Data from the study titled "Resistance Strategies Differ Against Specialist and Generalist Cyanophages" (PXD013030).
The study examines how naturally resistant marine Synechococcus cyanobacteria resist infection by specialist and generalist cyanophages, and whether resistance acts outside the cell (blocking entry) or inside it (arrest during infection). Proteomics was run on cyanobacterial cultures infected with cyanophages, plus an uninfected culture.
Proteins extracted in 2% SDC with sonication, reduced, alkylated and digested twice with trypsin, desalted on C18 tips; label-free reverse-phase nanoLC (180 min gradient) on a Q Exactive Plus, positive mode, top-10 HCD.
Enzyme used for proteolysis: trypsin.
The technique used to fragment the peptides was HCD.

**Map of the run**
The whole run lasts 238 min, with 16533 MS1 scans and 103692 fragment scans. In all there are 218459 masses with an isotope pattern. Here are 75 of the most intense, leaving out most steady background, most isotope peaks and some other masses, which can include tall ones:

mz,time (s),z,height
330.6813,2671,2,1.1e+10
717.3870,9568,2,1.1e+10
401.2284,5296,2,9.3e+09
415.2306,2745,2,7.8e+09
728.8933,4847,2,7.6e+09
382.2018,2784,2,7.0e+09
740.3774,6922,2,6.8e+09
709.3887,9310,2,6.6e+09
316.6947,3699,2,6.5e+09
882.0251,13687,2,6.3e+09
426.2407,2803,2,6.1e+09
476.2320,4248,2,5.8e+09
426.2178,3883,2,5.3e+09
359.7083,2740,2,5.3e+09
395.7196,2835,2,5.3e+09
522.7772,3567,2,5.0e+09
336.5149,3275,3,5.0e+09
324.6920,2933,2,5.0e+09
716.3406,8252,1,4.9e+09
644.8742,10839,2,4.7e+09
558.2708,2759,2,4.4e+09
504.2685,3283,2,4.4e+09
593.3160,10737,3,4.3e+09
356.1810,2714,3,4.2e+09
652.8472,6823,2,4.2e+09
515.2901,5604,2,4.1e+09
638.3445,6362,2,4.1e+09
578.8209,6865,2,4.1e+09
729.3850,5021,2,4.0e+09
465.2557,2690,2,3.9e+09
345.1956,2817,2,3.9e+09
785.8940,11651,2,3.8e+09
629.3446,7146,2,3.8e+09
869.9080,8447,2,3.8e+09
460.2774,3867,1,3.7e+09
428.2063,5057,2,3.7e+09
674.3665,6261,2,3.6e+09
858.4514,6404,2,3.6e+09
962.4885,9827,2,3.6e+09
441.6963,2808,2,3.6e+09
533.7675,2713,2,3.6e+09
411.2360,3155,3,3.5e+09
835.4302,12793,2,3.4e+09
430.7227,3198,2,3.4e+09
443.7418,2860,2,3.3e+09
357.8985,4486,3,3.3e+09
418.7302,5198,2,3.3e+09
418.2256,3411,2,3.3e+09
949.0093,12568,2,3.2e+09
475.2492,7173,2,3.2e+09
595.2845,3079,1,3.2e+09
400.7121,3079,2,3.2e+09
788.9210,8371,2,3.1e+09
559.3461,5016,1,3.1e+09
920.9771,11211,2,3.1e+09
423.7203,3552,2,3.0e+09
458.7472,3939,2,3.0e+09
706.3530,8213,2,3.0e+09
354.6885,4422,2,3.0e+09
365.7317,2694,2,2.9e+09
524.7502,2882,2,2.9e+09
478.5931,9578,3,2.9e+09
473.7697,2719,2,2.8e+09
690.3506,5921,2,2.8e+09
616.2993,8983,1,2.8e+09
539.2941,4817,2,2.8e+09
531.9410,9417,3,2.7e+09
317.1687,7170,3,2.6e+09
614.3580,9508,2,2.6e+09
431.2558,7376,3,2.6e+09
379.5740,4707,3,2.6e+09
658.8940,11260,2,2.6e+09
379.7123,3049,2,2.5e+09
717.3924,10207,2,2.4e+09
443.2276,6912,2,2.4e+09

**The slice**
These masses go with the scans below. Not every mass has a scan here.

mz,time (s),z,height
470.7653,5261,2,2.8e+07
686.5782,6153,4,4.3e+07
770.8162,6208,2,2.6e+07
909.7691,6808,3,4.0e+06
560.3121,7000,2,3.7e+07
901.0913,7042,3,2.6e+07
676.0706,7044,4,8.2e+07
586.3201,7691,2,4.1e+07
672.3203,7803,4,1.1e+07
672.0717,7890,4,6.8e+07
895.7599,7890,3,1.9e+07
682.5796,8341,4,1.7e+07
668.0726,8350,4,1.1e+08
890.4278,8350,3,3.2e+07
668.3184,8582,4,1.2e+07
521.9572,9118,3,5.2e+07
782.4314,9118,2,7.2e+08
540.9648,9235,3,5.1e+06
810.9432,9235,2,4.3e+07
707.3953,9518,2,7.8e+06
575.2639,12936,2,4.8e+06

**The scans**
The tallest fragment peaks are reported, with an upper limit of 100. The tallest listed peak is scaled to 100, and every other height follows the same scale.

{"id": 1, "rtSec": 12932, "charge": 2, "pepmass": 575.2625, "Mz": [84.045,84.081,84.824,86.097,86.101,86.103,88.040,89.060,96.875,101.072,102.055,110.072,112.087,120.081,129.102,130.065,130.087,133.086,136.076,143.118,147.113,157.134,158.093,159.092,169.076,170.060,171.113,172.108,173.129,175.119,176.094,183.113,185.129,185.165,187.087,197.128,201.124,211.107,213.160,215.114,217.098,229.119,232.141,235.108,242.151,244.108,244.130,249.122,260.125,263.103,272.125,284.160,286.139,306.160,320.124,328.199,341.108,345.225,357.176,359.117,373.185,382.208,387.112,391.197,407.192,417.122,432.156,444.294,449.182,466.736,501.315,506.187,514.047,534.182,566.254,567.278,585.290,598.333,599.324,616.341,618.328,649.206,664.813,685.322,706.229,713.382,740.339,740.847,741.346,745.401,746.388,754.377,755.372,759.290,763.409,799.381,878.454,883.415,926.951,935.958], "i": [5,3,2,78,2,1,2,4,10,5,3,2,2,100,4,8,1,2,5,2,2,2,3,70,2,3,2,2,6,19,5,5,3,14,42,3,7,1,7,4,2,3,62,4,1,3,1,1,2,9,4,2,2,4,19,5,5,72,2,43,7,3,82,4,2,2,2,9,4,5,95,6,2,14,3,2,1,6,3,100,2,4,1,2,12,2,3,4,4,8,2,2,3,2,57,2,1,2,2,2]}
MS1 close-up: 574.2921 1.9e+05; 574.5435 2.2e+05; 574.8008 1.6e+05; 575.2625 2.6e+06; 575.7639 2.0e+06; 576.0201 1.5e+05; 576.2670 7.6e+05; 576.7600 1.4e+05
Leading candidate: C[Pyro-carbamidomethyl]GWFDGVIGR
Posterior probability: 0.70
Peak identities:
175.119 → y1
232.141 → y2
345.225 → y3
444.294 → y4
501.315 → y5
616.341 → y6
763.409 → y7
382.208 → y7++
387.112 → b3
534.182 → b4
649.206 → b5
706.229 → b6
158.093 → y1-NH3
215.114 → y2-NH3
328.199 → y3-NH3
598.333 → y6-H2O
745.401 → y7-H2O
746.388 → y7-NH3
466.736 → y8-NH3++
359.117 → a3
506.187 → a4
566.254 → prec-H2O++
143.118 → internal-IG-CO
171.113 → internal-IG
185.165 → internal-VI-CO
213.160 → internal-VI
235.108 → internal-FD-CO
244.108 → internal-GW
263.103 → internal-FD
272.125 → internal-DGV
320.124 → internal-FDG
449.182 → internal-WFD
86.097 → imm(L/I)
88.040 → imm(D)
112.087 → imm(R-NH3)
120.081 → imm(F)
159.092 → imm(W)

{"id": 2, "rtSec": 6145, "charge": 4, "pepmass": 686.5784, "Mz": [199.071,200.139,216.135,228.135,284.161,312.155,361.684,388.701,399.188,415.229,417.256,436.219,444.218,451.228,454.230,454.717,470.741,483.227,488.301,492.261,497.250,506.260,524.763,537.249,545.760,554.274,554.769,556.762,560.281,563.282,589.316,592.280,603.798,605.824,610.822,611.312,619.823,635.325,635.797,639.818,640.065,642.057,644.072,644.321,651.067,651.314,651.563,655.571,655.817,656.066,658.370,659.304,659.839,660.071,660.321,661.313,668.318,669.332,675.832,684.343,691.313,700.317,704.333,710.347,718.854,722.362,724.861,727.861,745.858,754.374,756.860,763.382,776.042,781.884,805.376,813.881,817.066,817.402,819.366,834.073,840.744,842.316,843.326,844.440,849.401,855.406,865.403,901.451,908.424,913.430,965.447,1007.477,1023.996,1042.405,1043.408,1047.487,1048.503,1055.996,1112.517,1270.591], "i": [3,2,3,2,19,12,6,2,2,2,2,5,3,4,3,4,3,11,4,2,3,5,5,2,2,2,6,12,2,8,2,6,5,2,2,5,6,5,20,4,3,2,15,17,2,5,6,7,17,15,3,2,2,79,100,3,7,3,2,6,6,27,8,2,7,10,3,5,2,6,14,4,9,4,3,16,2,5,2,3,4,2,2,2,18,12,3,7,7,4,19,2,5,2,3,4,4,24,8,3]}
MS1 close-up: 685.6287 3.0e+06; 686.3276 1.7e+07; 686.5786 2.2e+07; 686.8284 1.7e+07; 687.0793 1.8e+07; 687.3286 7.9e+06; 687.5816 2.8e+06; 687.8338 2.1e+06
Leading candidate: [Acetyl]-M[Oxidation]DLSKPSTQANLESAFGGESM[Oxidation]ANRK
Posterior probability: 0.85
Peak identities:
417.256 → y3
635.325 → y5
722.362 → y6
361.684 → y6++
908.424 → y8
454.717 → y8++
965.447 → y9
483.227 → y9++
1112.517 → y10
556.762 → y10++
592.280 → y11++
1270.591 → y12
635.797 → y12++
700.317 → y13++
756.860 → y14++
813.881 → y15++
849.401 → y16++
913.430 → y17++
1007.477 → y19++
1055.996 → y20++
704.333 → y20+++
776.042 → y22+++
901.451 → y9-CH4SO
451.228 → y9-CH4SO++
524.763 → y10-CH4SO++
560.281 → y11-CH4SO++
603.798 → y12-CH4SO++
668.318 → y13-CH4SO++
691.313 → y13-H2O++
724.861 → y14-CH4SO++
781.884 → y15-CH4SO++
817.402 → y16-CH4SO++
1023.996 → y20-CH4SO++
1047.487 → y20-NH3++

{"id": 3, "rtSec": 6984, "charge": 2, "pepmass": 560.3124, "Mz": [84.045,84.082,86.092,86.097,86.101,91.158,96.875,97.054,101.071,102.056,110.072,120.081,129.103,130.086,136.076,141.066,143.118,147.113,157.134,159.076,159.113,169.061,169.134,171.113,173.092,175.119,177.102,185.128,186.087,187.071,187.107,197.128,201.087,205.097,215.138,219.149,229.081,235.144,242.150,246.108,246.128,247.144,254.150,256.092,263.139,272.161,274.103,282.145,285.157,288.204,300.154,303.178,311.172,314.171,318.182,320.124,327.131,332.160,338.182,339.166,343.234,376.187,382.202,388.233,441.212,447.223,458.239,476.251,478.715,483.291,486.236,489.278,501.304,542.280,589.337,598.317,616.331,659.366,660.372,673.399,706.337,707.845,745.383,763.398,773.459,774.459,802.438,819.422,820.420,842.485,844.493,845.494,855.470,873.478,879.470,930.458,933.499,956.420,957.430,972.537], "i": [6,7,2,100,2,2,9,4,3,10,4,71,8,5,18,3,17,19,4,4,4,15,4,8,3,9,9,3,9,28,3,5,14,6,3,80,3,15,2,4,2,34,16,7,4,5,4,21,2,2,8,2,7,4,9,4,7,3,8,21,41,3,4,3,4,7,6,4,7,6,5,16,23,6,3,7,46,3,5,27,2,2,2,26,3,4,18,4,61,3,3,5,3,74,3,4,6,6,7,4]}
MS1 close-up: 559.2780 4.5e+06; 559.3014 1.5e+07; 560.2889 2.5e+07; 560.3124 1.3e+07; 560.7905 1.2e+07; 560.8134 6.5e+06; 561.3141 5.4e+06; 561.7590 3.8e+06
Leading candidate: FVAELATVNR
Posterior probability: 0.99
Peak identities:
175.119 → y1
388.233 → y3
489.278 → y4
673.399 → y6
802.438 → y7
873.478 → y8
972.537 → y9
247.144 → b2
318.182 → b3
447.223 → b4
855.470 → y8-H2O
219.149 → a2
254.150 → internal-ATV-H2O
272.161 → internal-ATV
314.171 → internal-AEL
84.045 → imm(E-H2O)
86.097 → imm(L/I)
102.056 → imm(E)
120.081 → imm(F)
Another precursor seems to contribute: EGLGFDGTPVK/2 at m/z 560.29, with y1 147.113, b2 187.071, b3 300.154, y3 343.234, y5 501.304, y6 616.331, y7 763.398, y8 820.420, y9 933.499

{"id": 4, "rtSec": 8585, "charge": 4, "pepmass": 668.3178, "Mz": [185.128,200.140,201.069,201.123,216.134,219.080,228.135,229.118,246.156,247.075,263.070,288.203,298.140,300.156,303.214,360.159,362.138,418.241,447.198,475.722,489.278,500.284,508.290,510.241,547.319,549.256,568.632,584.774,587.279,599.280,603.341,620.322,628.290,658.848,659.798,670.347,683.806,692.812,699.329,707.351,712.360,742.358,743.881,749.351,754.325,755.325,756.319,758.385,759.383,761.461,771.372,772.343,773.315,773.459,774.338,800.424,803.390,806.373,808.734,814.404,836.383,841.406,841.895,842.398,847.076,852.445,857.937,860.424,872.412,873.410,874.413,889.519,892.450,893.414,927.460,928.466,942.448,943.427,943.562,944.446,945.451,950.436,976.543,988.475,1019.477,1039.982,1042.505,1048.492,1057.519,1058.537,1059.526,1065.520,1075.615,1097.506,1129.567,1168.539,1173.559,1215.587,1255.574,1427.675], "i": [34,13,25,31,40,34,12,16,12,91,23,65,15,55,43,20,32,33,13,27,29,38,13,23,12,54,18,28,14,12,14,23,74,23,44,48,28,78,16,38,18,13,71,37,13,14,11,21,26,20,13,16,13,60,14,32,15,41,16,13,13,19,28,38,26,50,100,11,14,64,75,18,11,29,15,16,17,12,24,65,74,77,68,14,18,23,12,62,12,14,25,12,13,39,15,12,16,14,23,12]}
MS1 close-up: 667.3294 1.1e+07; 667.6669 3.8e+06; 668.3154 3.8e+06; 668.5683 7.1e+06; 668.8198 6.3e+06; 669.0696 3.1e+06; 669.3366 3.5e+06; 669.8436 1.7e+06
Leading candidate: MDLSKPSTQANLESAFGGESMAN[Deamidated]RK
Posterior probability: 0.99
Peak identities:
303.214 → y2
418.241 → y3
489.278 → y4
620.322 → y5
707.351 → y6
893.414 → y8
950.436 → y9
475.722 → y9++
1097.506 → y10
549.256 → y10++
1168.539 → y11
584.774 → y11++
1255.574 → y12
628.290 → y12++
692.812 → y13++
749.351 → y14++
806.373 → y15++
841.895 → y16++
1048.492 → y20++
699.329 → y20+++
808.734 → y23+++
847.076 → y24+++
247.075 → b2
360.159 → b3
860.424 → b8
988.475 → b9
1173.559 → b11
587.279 → b11++
683.806 → y13-H2O++
1039.982 → y20-NH3++
219.080 → a2
200.140 → internal-NL-CO
201.123 → internal-LS
216.134 → internal-SK
228.135 → internal-NL
229.118 → internal-DL
599.280 → internal-PSTQAN
842.398 → y16++ iso1

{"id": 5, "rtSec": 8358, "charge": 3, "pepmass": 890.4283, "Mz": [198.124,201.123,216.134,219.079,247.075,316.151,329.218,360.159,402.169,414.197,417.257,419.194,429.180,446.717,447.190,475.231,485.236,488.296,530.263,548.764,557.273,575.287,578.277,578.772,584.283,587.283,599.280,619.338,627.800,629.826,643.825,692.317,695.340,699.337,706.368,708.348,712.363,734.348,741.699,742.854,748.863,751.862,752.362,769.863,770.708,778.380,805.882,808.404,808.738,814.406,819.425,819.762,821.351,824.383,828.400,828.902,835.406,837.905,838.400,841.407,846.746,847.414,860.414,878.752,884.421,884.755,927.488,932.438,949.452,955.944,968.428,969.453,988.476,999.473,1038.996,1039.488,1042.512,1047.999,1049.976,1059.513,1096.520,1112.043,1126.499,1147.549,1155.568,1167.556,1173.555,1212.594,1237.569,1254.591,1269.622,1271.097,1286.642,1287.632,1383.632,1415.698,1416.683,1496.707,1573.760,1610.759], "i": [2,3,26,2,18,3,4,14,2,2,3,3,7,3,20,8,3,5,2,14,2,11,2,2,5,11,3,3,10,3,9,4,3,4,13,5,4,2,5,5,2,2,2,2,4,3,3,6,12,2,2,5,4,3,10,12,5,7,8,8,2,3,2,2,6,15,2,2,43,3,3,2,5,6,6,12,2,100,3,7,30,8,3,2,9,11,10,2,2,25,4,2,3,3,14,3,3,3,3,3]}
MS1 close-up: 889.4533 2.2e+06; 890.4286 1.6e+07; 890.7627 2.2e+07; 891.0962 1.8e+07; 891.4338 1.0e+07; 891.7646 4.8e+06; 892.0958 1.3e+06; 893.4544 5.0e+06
Relative to scan 4, the neutral mass is about 0.98 Da lighter. The peaks in common include scan 4's b2, b3, b8, b9, b11 and b11++. Moved by the same mass: scan 4's y3 to 417.257, y4 to 488.296, y5 to 619.338, y6 to 706.368, y9 to 949.452.
Leading candidate: MDLSKPSTQANLESAFGGESMANRK
Posterior probability: 0.99
Peak identities:
417.257 → y3
488.296 → y4
619.338 → y5
706.368 → y6
835.406 → y7
446.717 → y8++
949.452 → y9
475.231 → y9++
1096.520 → y10
548.764 → y10++
1167.556 → y11
584.283 → y11++
1254.591 → y12
627.800 → y12++
1383.632 → y13
692.317 → y13++
1496.707 → y14
748.863 → y14++
1610.759 → y15
805.882 → y15++
841.407 → y16++
955.944 → y18++
999.473 → y19++
1047.999 → y20++
1112.043 → y21++
1155.568 → y22++
770.708 → y22+++
808.404 → y23+++
1269.622 → y24++
846.746 → y24+++
247.075 → b2
360.159 → b3
447.190 → b4
575.287 → b5
860.414 → b8
988.476 → b9
1059.513 → b10
530.263 → b10++
1173.555 → b11
587.283 → b11++
1286.642 → b12
643.825 → b12++
1415.698 → b13
708.348 → b13++
751.862 → b14++
1573.760 → b15
932.438 → y9-NH3
1237.569 → y12-NH3
1038.996 → y20-H2O++
1039.488 → y20-NH3++
429.180 → b4-H2O
557.273 → b5-H2O
578.277 → b11-H2O++
578.772 → b11-NH3++
699.337 → b13-H2O++
742.854 → b14-H2O++
778.380 → b15-H2O++
219.079 → a2
419.194 → a4
884.421 → prec-H2O+++
884.755 → prec-NH3+++
198.124 → internal-SK-H2O
201.123 → internal-LS
216.134 → internal-SK
316.151 → internal-DLS
329.218 → internal-LSK
414.197 → internal-PSTQ
485.236 → internal-PSTQA
599.280 → internal-PSTQAN
752.362 → b14++ iso1
808.738 → y23+++ iso1

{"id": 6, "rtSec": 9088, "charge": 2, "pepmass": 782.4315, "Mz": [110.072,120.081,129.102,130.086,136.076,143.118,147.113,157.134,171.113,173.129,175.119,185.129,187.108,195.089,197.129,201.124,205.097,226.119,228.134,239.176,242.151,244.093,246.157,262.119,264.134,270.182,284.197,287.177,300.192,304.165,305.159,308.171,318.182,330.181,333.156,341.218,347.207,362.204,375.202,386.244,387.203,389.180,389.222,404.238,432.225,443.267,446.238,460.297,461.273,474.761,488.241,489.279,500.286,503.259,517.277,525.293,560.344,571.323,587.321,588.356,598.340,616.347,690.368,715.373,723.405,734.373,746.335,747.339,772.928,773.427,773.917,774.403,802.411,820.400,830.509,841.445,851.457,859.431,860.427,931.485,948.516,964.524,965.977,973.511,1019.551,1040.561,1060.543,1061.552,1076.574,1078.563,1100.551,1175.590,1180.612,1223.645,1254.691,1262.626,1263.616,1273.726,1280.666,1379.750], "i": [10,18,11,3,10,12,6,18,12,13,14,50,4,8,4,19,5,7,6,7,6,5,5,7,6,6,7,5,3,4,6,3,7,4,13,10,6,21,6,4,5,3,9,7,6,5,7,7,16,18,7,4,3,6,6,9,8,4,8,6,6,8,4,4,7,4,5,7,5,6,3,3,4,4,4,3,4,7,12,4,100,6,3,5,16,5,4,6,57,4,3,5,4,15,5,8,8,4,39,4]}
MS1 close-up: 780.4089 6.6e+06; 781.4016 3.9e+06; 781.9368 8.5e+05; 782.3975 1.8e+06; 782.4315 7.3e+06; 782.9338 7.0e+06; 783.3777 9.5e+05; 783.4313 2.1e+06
Leading candidate: LAVGFGAPQYVVSQK
Posterior probability: 0.99
Peak identities:
147.113 → y1
362.204 → y3
461.273 → y4
560.344 → y5
723.405 → y6
851.457 → y7
948.516 → y8
474.761 → y8++
1019.551 → y9
1076.574 → y10
1223.645 → y11
1280.666 → y12
690.368 → y13++
185.129 → b2
284.197 → b3
341.218 → b4
616.347 → b7
129.102 → y1-H2O
130.086 → y1-NH3
931.485 → y8-NH3
598.340 → b7-H2O
157.134 → a2
773.427 → prec-H2O++
773.917 → prec-NH3++
143.118 → internal-AV-CO
171.113 → internal-AV
187.108 → internal-VS
205.097 → internal-GF
226.119 → internal-PQ
228.134 → internal-AVG
262.119 → internal-GFG
304.165 → internal-VGF
333.156 → internal-GFGA
375.202 → internal-AVGF
389.180 → internal-PQY
587.321 → internal-PQYVV
120.081 → imm(F)
136.076 → imm(Y)

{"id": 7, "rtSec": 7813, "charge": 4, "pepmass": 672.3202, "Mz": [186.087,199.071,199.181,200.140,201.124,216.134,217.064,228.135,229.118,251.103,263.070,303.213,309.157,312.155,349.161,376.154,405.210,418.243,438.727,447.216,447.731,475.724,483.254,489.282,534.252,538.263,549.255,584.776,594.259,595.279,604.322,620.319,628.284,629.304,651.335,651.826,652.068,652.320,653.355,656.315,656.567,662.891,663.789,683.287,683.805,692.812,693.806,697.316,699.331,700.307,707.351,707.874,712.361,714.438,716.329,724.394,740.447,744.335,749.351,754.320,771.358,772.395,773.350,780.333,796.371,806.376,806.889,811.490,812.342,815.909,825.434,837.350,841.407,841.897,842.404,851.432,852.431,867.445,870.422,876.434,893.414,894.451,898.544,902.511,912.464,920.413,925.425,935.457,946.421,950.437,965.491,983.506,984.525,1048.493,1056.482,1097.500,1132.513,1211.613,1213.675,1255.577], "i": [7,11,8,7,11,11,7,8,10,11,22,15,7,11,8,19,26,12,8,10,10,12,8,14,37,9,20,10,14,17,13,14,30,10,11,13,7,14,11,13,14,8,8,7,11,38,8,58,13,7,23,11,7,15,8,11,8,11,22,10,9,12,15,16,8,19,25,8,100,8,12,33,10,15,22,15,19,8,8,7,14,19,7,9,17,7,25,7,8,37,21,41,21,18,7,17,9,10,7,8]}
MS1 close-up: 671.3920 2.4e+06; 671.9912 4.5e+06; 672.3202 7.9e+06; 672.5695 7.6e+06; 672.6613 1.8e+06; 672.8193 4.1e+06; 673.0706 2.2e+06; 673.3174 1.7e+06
Compared with scan 4, this peptide measures about 16.01 Da heavier. Recurring here: that scan's y12, y12++, y13++, y14++, y15++, y16++, y20++ and y20+++. Moved by the same mass, divided by the ion's charge: scan 4's b11++ to 595.279.
Leading candidate: M[Oxidation]DLSKPSTQANLESAFGGESMAN[Deamidated]RK
Posterior probability: 0.99
Peak identities:
303.213 → y2
418.243 → y3
489.282 → y4
620.319 → y5
707.351 → y6
893.414 → y8
447.216 → y8++
950.437 → y9
475.724 → y9++
1097.500 → y10
549.255 → y10++
584.776 → y11++
1255.577 → y12
628.284 → y12++
692.812 → y13++
749.351 → y14++
806.376 → y15++
841.897 → y16++
1048.493 → y20++
699.331 → y20+++
263.070 → b2
376.154 → b3
538.263 → b10++
595.279 → b11++
651.826 → b12++
683.805 → y13-H2O++
199.071 → b2-CH4SO
312.155 → b3-CH4SO
656.315 → prec-CH4SO++++
656.567 → prec-CH4SO++++ iso1
842.404 → y16++ iso1

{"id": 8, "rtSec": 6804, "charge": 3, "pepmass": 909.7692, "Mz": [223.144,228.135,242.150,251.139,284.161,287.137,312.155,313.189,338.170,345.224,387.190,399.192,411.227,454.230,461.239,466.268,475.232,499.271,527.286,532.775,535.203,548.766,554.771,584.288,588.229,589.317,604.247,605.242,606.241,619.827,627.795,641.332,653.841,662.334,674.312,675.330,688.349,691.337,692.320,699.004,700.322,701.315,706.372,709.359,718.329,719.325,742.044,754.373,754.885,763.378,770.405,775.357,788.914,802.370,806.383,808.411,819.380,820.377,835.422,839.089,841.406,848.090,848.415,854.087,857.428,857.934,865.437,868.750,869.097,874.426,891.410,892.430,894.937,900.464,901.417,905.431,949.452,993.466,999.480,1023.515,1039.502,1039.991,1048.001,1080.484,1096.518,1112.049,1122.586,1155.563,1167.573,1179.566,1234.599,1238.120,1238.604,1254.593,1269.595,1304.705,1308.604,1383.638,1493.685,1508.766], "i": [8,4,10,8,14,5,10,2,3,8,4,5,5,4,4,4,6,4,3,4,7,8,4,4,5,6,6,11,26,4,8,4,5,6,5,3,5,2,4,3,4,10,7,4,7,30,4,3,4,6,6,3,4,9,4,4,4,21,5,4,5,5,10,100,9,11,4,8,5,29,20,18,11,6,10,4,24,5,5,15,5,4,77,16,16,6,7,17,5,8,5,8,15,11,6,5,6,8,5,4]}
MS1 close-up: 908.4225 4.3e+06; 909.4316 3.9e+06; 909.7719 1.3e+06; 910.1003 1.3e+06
Relative to scan 2, this peptide measures about 16.00 Da lighter. Moved by the same mass, divided by the ion's charge: that scan's y6 to 706.372, y8 to 892.430, y9 to 949.452, y9++ to 475.232, y10 to 1096.518.
Leading candidate: [Acetyl]-M[Oxidation]DLSKPSTQANLESAFGGESMANRK
Posterior probability: 0.90
Peak identities:
706.372 → y6
835.422 → y7
892.430 → y8
949.452 → y9
475.232 → y9++
1096.518 → y10
548.766 → y10++
1167.573 → y11
584.288 → y11++
1254.593 → y12
627.795 → y12++
1383.638 → y13
692.320 → y13++
841.406 → y16++
905.431 → y17++
999.480 → y19++
1048.001 → y20++
1112.049 → y21++
1155.563 → y22++
808.411 → y23+++
1269.595 → y24++
688.349 → y6-H2O
874.426 → y8-H2O
1039.502 → y20-NH3++
313.189 → internal-SKP

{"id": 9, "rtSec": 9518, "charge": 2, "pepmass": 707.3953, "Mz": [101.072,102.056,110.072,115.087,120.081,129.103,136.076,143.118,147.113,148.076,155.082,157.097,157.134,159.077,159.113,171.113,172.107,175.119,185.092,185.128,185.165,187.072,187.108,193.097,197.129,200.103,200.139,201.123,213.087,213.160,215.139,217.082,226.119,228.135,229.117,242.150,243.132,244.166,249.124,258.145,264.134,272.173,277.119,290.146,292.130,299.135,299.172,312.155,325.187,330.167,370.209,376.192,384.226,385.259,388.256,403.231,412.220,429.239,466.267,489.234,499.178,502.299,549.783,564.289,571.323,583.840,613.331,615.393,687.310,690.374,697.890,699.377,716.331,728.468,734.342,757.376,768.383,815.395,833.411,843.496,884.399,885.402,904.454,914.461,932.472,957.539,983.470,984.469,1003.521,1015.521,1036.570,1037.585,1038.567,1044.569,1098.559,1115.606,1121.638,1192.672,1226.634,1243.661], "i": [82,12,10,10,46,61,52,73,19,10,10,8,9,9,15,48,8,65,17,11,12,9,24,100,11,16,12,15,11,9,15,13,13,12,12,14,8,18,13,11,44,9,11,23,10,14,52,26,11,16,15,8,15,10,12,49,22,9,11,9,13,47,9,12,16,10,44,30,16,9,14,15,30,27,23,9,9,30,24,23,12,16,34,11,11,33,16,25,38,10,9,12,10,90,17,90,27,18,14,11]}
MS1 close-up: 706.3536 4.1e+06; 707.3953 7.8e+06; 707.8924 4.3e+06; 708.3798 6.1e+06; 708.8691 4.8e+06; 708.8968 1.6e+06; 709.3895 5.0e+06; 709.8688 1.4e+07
Leading candidate: GLQASNDLLVLDR
Posterior probability: 0.90
Peak identities:
175.119 → y1
290.146 → y2
403.231 → y3
502.299 → y4
728.468 → y6
843.496 → y7
957.539 → y8
1044.569 → y9
1115.606 → y10
1243.661 → y11
171.113 → b2
299.172 → b3
370.209 → b4
1226.634 → y11-NH3
613.331 → y11-H2O++
143.118 → a2
101.072 → imm(Q)

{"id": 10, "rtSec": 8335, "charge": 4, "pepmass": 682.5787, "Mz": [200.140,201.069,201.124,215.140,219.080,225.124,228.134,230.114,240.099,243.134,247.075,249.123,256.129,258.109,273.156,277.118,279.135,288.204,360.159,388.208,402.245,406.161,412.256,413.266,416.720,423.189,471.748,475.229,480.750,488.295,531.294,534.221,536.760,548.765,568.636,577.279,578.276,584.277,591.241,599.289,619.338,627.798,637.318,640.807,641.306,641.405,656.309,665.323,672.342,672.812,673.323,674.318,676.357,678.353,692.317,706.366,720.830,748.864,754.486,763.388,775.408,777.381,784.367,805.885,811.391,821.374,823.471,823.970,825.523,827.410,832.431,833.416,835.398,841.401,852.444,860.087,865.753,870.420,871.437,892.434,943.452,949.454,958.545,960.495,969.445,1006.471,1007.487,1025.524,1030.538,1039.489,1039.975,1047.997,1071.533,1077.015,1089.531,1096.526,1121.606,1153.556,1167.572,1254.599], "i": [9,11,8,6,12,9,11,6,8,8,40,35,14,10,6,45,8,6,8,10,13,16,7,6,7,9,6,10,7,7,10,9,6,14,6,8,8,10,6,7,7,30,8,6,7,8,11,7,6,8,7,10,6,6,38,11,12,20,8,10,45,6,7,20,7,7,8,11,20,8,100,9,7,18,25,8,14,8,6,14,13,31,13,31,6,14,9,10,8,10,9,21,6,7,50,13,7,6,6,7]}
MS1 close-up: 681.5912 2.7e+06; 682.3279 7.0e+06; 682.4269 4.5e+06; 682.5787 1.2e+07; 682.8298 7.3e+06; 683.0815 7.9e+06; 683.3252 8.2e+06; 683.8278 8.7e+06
The same neutral mass as scan 8, at another charge, but 26 min later. Recurring here: scan 8's y10++, y11, y11++, y12, y12++, y13++, y16++ and y20++.
Leading candidate: [Acetyl]-M[Oxidation]DLSKPSTQANLESAFGGESMANRK
Posterior probability: 0.85
Peak identities:
488.295 → y4
619.338 → y5
706.366 → y6
835.398 → y7
892.434 → y8
949.454 → y9
475.229 → y9++
1096.526 → y10
548.765 → y10++
1167.572 → y11
584.277 → y11++
1254.599 → y12
627.798 → y12++
692.317 → y13++
748.864 → y14++
805.885 → y15++
841.401 → y16++
1047.997 → y20++
1039.489 → y20-NH3++

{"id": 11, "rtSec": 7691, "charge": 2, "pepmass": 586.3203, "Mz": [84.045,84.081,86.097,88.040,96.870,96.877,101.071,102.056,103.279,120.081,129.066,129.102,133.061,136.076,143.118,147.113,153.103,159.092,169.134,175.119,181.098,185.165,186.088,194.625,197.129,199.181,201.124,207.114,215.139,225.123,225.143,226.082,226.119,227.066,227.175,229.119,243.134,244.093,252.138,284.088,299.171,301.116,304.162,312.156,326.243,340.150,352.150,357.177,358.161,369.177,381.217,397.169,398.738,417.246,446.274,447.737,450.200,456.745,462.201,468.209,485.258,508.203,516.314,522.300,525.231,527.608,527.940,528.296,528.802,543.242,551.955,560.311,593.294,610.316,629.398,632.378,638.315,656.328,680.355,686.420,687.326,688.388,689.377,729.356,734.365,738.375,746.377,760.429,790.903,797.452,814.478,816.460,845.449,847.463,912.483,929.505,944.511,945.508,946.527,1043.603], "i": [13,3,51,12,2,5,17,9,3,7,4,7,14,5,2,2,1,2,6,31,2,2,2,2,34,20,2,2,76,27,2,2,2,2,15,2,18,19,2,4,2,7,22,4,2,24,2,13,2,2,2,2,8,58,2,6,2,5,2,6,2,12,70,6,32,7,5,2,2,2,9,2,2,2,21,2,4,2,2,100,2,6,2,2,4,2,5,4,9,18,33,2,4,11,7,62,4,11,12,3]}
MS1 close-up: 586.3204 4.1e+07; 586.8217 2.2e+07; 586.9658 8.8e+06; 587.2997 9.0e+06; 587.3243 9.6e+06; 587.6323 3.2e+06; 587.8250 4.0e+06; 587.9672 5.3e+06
Leading candidate: ELDQGLVLER
Posterior probability: 0.99
Peak identities:
175.119 → y1
304.162 → y2
417.246 → y3
516.314 → y4
629.398 → y5
686.420 → y6
814.478 → y7
929.505 → y8
243.134 → b2
358.161 → b3
543.242 → b5
656.328 → b6
797.452 → y7-NH3
398.738 → y7-H2O++
912.483 → y8-NH3
456.745 → y8-NH3++
225.123 → b2-H2O
340.150 → b3-H2O
468.209 → b4-H2O
525.231 → b5-H2O
638.315 → b6-H2O
102.056 → a1
215.139 → a2
186.088 → internal-QG
201.124 → internal-LD-CO
229.119 → internal-LD
244.093 → internal-DQ
299.171 → internal-QGL
301.116 → internal-DQG
357.177 → internal-LDQ
84.045 → imm(E-H2O)
86.097 → imm(L/I)
88.040 → imm(D)
101.071 → imm(Q)
Another precursor seems to contribute: ILVVGADQLSR/2 at m/z 585.85, with b2 227.175, b3 326.243, y7 746.377, y8 845.449, y9 944.511

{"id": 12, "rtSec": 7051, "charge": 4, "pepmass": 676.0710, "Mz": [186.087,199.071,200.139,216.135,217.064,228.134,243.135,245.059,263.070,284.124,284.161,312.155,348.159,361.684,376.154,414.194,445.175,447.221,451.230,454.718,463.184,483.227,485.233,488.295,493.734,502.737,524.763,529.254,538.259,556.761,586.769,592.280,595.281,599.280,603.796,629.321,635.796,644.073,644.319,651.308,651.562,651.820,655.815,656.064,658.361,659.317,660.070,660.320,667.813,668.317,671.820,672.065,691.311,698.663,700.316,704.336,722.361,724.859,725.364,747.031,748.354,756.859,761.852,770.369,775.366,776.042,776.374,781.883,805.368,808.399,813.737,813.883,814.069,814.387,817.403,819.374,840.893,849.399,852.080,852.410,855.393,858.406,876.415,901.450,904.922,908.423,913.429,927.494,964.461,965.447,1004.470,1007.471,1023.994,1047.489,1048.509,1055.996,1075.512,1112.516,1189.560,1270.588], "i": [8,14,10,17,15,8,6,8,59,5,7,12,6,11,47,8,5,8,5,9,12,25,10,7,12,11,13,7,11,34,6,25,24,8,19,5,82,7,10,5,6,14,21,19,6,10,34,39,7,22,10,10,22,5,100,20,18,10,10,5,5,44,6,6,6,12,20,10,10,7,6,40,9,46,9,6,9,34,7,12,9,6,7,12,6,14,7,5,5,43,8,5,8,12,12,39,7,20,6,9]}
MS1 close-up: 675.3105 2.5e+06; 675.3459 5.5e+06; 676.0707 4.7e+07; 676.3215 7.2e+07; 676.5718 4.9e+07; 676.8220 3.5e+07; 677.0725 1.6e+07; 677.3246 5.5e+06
Relative to scan 7, this peptide measures about 15.00 Da heavier. The peaks in common include scan 7's b2, b3, b10++, b11++ and b12++. Shifted by that mass, divided by the ion's charge: scan 7's y6 to 722.361, y8 to 908.423, y8++ to 454.718, y9 to 965.447, y9++ to 483.227.
Leading candidate: M[Oxidation]DLSKPSTQANLESAFGGESM[Oxidation]ANRK
Posterior probability: 0.99
Peak identities:
488.295 → y4
722.361 → y6
361.684 → y6++
908.423 → y8
454.718 → y8++
965.447 → y9
483.227 → y9++
1112.516 → y10
556.761 → y10++
592.280 → y11++
1270.588 → y12
635.796 → y12++
700.316 → y13++
756.859 → y14++
813.883 → y15++
849.399 → y16++
913.429 → y17++
1007.471 → y19++
1055.996 → y20++
704.336 → y20+++
747.031 → y21+++
776.042 → y22+++
813.737 → y23+++
852.080 → y24+++
263.070 → b2
376.154 → b3
463.184 → b4
775.366 → b7
876.415 → b8
1004.470 → b9
502.737 → b9++
1075.512 → b10
538.259 → b10++
1189.560 → b11
595.281 → b11++
651.820 → b12++
658.361 → y6-CH4SO
901.450 → y9-CH4SO
451.230 → y9-CH4SO++
524.763 → y10-CH4SO++
603.796 → y12-CH4SO++
668.317 → y13-CH4SO++
691.311 → y13-H2O++
724.859 → y14-CH4SO++
748.354 → y14-NH3++
781.883 → y15-CH4SO++
805.368 → y15-NH3++
817.403 → y16-CH4SO++
840.893 → y16-NH3++
904.922 → y17-NH3++
1023.994 → y20-CH4SO++
1047.489 → y20-NH3++
199.071 → b2-CH4SO
245.059 → b2-H2O
312.155 → b3-CH4SO
445.175 → b4-H2O
858.406 → b8-H2O
493.734 → b9-H2O++
529.254 → b10-H2O++
586.769 → b11-NH3++
348.159 → a3
660.070 → prec-CH4SO++++
671.820 → prec-NH3++++
186.087 → internal-AN
200.139 → internal-NL-CO
216.135 → internal-SK
228.134 → internal-NL
243.135 → internal-LE
485.233 → internal-PSTQA
599.280 → internal-PSTQAN
660.320 → prec-CH4SO++++ iso1
672.065 → prec-NH3++++ iso1
725.364 → y14-CH4SO++ iso1
776.374 → y22+++ iso1
814.069 → y23+++ iso1
814.387 → y15++ iso1
852.410 → y24+++ iso1

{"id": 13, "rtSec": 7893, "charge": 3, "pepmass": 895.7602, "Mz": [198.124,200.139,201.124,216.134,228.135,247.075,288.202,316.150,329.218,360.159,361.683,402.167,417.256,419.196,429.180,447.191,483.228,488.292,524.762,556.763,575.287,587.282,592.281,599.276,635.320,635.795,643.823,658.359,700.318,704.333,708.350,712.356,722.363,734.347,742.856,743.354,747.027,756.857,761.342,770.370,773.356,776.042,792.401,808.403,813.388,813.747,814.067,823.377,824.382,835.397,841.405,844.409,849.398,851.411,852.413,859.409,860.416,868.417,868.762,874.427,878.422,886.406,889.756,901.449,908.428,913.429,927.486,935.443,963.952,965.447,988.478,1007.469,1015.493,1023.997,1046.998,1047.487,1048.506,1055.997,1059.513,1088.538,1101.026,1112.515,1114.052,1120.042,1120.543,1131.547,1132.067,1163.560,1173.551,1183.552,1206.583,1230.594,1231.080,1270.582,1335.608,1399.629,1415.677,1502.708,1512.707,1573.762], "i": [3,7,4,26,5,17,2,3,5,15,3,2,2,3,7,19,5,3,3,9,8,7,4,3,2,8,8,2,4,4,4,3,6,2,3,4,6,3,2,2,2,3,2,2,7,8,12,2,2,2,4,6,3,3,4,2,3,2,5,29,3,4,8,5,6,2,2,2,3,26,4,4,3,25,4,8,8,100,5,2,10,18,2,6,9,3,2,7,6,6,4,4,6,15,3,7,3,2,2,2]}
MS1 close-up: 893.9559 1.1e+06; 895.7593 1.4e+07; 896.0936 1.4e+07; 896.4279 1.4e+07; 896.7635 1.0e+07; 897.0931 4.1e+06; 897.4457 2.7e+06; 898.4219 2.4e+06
Compared with scan 12, this peptide measures about 16.00 Da lighter. Recurring here: that scan's y12++, y13++, y14++, y16++, y17++, y19++, y20++ and y22+++. Moved by the same mass: that scan's b2 to 247.075, b3 to 360.159, b4 to 447.191, b8 to 860.416, b9 to 988.478.
Leading candidate: MDLSKPSTQANLESAFGGESM[Oxidation]ANRK
Posterior probability: 0.99
Peak identities:
417.256 → y3
488.292 → y4
722.363 → y6
361.683 → y6++
851.411 → y7
908.428 → y8
965.447 → y9
483.228 → y9++
1112.515 → y10
556.763 → y10++
1183.552 → y11
592.281 → y11++
1270.582 → y12
635.795 → y12++
1399.629 → y13
700.318 → y13++
1512.707 → y14
756.857 → y14++
849.398 → y16++
913.429 → y17++
963.952 → y18++
1007.469 → y19++
1055.997 → y20++
1120.042 → y21++
1163.560 → y22++
776.042 → y22+++
247.075 → b2
360.159 → b3
447.191 → b4
575.287 → b5
860.416 → b8
988.478 → b9
1059.513 → b10
1173.551 → b11
587.282 → b11++
643.823 → b12++
1415.677 → b13
708.350 → b13++
1502.708 → b14
1573.762 → b15
658.359 → y6-CH4SO
901.449 → y9-CH4SO
524.762 → y10-CH4SO++
1206.583 → y12-CH4SO
1023.997 → y20-CH4SO++
1046.998 → y20-H2O++
1047.487 → y20-NH3++
429.180 → b4-H2O
742.856 → b14-H2O++
743.354 → b14-NH3++
419.196 → a4
874.427 → prec-CH4SO+++
889.756 → prec-H2O+++
198.124 → internal-SK-H2O
200.139 → internal-NL-CO
201.124 → internal-LS
216.134 → internal-SK
228.135 → internal-NL
316.150 → internal-DLS
329.218 → internal-LSK
599.276 → internal-PSTQAN
1120.543 → y21++ iso1

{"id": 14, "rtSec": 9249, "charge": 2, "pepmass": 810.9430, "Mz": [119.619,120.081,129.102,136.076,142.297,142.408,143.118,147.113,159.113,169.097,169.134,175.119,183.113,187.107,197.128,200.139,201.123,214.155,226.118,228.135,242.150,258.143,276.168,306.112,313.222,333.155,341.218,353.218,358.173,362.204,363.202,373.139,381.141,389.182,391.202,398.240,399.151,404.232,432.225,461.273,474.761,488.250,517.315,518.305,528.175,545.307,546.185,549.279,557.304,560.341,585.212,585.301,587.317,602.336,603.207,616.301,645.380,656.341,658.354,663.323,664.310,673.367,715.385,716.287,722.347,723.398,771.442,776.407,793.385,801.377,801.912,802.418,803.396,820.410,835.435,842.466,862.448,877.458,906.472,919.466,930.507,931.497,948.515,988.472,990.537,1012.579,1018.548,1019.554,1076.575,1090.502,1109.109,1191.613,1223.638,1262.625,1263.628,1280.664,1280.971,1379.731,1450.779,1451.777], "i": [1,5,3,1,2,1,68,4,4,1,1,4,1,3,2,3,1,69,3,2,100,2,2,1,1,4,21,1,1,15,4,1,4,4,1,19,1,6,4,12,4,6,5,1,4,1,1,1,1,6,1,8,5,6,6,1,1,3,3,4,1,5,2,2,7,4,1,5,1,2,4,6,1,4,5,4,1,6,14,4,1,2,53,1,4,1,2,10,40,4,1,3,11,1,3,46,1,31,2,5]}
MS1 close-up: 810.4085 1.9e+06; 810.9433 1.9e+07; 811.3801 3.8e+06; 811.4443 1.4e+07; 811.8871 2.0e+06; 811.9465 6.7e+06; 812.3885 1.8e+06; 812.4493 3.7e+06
Relative to scan 6, the neutral mass is about 57.02 Da heavier. Shared peaks include scan 6's y5, y6, y8, y8++, y9, y10, y11 and y12. Shifted by that mass: that scan's b2 to 242.150, b3 to 341.218, b4 to 398.240, b7 to 673.367.
Leading candidate: [Carbamidomethyl]-LAVGFGAPQYVVSQK
Posterior probability: 0.85
Peak identities:
147.113 → y1
362.204 → y3
461.273 → y4
560.341 → y5
723.398 → y6
948.515 → y8
474.761 → y8++
1019.554 → y9
1076.575 → y10
1223.638 → y11
1280.664 → y12
1379.731 → y13
1450.779 → y14
242.150 → b2
341.218 → b3
398.240 → b4
545.307 → b5
602.336 → b6
673.367 → b7
129.102 → y1-H2O
258.143 → y2-NH3
930.507 → y8-H2O
931.497 → y8-NH3
1263.628 → y12-NH3
143.118 → a1
214.155 → a2
313.222 → a3
517.315 → a5
159.113 → internal-VS-CO
169.097 → internal-AP
187.107 → internal-VS
226.118 → internal-PQ
228.135 → internal-AVG
333.155 → internal-GFGA
389.182 → internal-PQY
488.250 → internal-PQYV
587.317 → internal-PQYVV
120.081 → imm(F)
136.076 → imm(Y)

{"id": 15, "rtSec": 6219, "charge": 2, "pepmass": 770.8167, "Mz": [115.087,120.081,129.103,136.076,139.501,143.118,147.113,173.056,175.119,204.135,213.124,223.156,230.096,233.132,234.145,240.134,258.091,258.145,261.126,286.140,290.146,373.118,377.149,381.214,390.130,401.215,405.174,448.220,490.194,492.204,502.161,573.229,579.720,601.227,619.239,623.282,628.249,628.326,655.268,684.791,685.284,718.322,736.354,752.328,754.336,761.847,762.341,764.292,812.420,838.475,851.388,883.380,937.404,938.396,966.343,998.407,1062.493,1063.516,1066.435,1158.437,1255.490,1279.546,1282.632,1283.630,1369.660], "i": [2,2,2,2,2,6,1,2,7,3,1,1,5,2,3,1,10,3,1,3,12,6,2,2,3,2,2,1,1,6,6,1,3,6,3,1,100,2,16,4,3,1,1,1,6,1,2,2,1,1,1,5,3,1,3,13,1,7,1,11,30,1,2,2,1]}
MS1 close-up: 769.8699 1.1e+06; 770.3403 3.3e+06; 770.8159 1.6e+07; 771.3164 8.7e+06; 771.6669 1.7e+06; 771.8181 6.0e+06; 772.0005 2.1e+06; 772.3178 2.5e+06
Leading candidate: GDIPC[Carbamidomethyl]DEVYSDDR
Posterior probability: 0.99
Peak identities:
175.119 → y1
290.146 → y2
405.174 → y3
492.204 → y4
655.268 → y5
754.336 → y6
883.380 → y7
998.407 → y8
1158.437 → y9
579.720 → y9++
1255.490 → y10
628.249 → y10++
684.791 → y11++
173.056 → b2
286.140 → b3
619.239 → y10-H2O++
258.145 → a3
230.096 → internal-PC[Carbamidomethyl]-CO
258.091 → internal-PC[Carbamidomethyl]
373.118 → internal-PC[Carbamidomethyl]D
502.161 → internal-PC[Carbamidomethyl]DE
601.227 → internal-PC[Carbamidomethyl]DEV
764.292 → internal-PC[Carbamidomethyl]DEVY
136.076 → imm(Y)

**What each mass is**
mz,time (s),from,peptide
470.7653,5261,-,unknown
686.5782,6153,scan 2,[Acetyl]-M[Oxidation]DLSKPSTQANLESAFGGESM[Oxidation]ANRK
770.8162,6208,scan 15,GDIPC[Carbamidomethyl]DEVYSDDR
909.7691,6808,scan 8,[Acetyl]-M[Oxidation]DLSKPSTQANLESAFGGESMANRK
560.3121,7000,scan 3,FVAELATVNR
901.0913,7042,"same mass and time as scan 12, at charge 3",M[Oxidation]DLSKPSTQANLESAFGGESM[Oxidation]ANRK
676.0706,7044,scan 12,M[Oxidation]DLSKPSTQANLESAFGGESM[Oxidation]ANRK
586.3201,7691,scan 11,ELDQGLVLER
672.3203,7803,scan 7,M[Oxidation]DLSKPSTQANLESAFGGESMAN[Deamidated]RK
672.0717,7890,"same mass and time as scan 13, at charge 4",MDLSKPSTQANLESAFGGESM[Oxidation]ANRK
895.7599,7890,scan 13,MDLSKPSTQANLESAFGGESM[Oxidation]ANRK
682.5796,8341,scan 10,[Acetyl]-M[Oxidation]DLSKPSTQANLESAFGGESMANRK
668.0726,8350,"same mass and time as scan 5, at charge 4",MDLSKPSTQANLESAFGGESMANRK
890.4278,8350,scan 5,MDLSKPSTQANLESAFGGESMANRK
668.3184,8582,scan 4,MDLSKPSTQANLESAFGGESMAN[Deamidated]RK
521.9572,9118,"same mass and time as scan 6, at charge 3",LAVGFGAPQYVVSQK
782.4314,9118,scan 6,LAVGFGAPQYVVSQK
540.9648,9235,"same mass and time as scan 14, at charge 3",[Carbamidomethyl]-LAVGFGAPQYVVSQK
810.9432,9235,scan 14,[Carbamidomethyl]-LAVGFGAPQYVVSQK
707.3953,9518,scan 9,GLQASNDLLVLDR
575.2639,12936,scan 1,C[Pyro-carbamidomethyl]GWFDGVIGR (uncertain)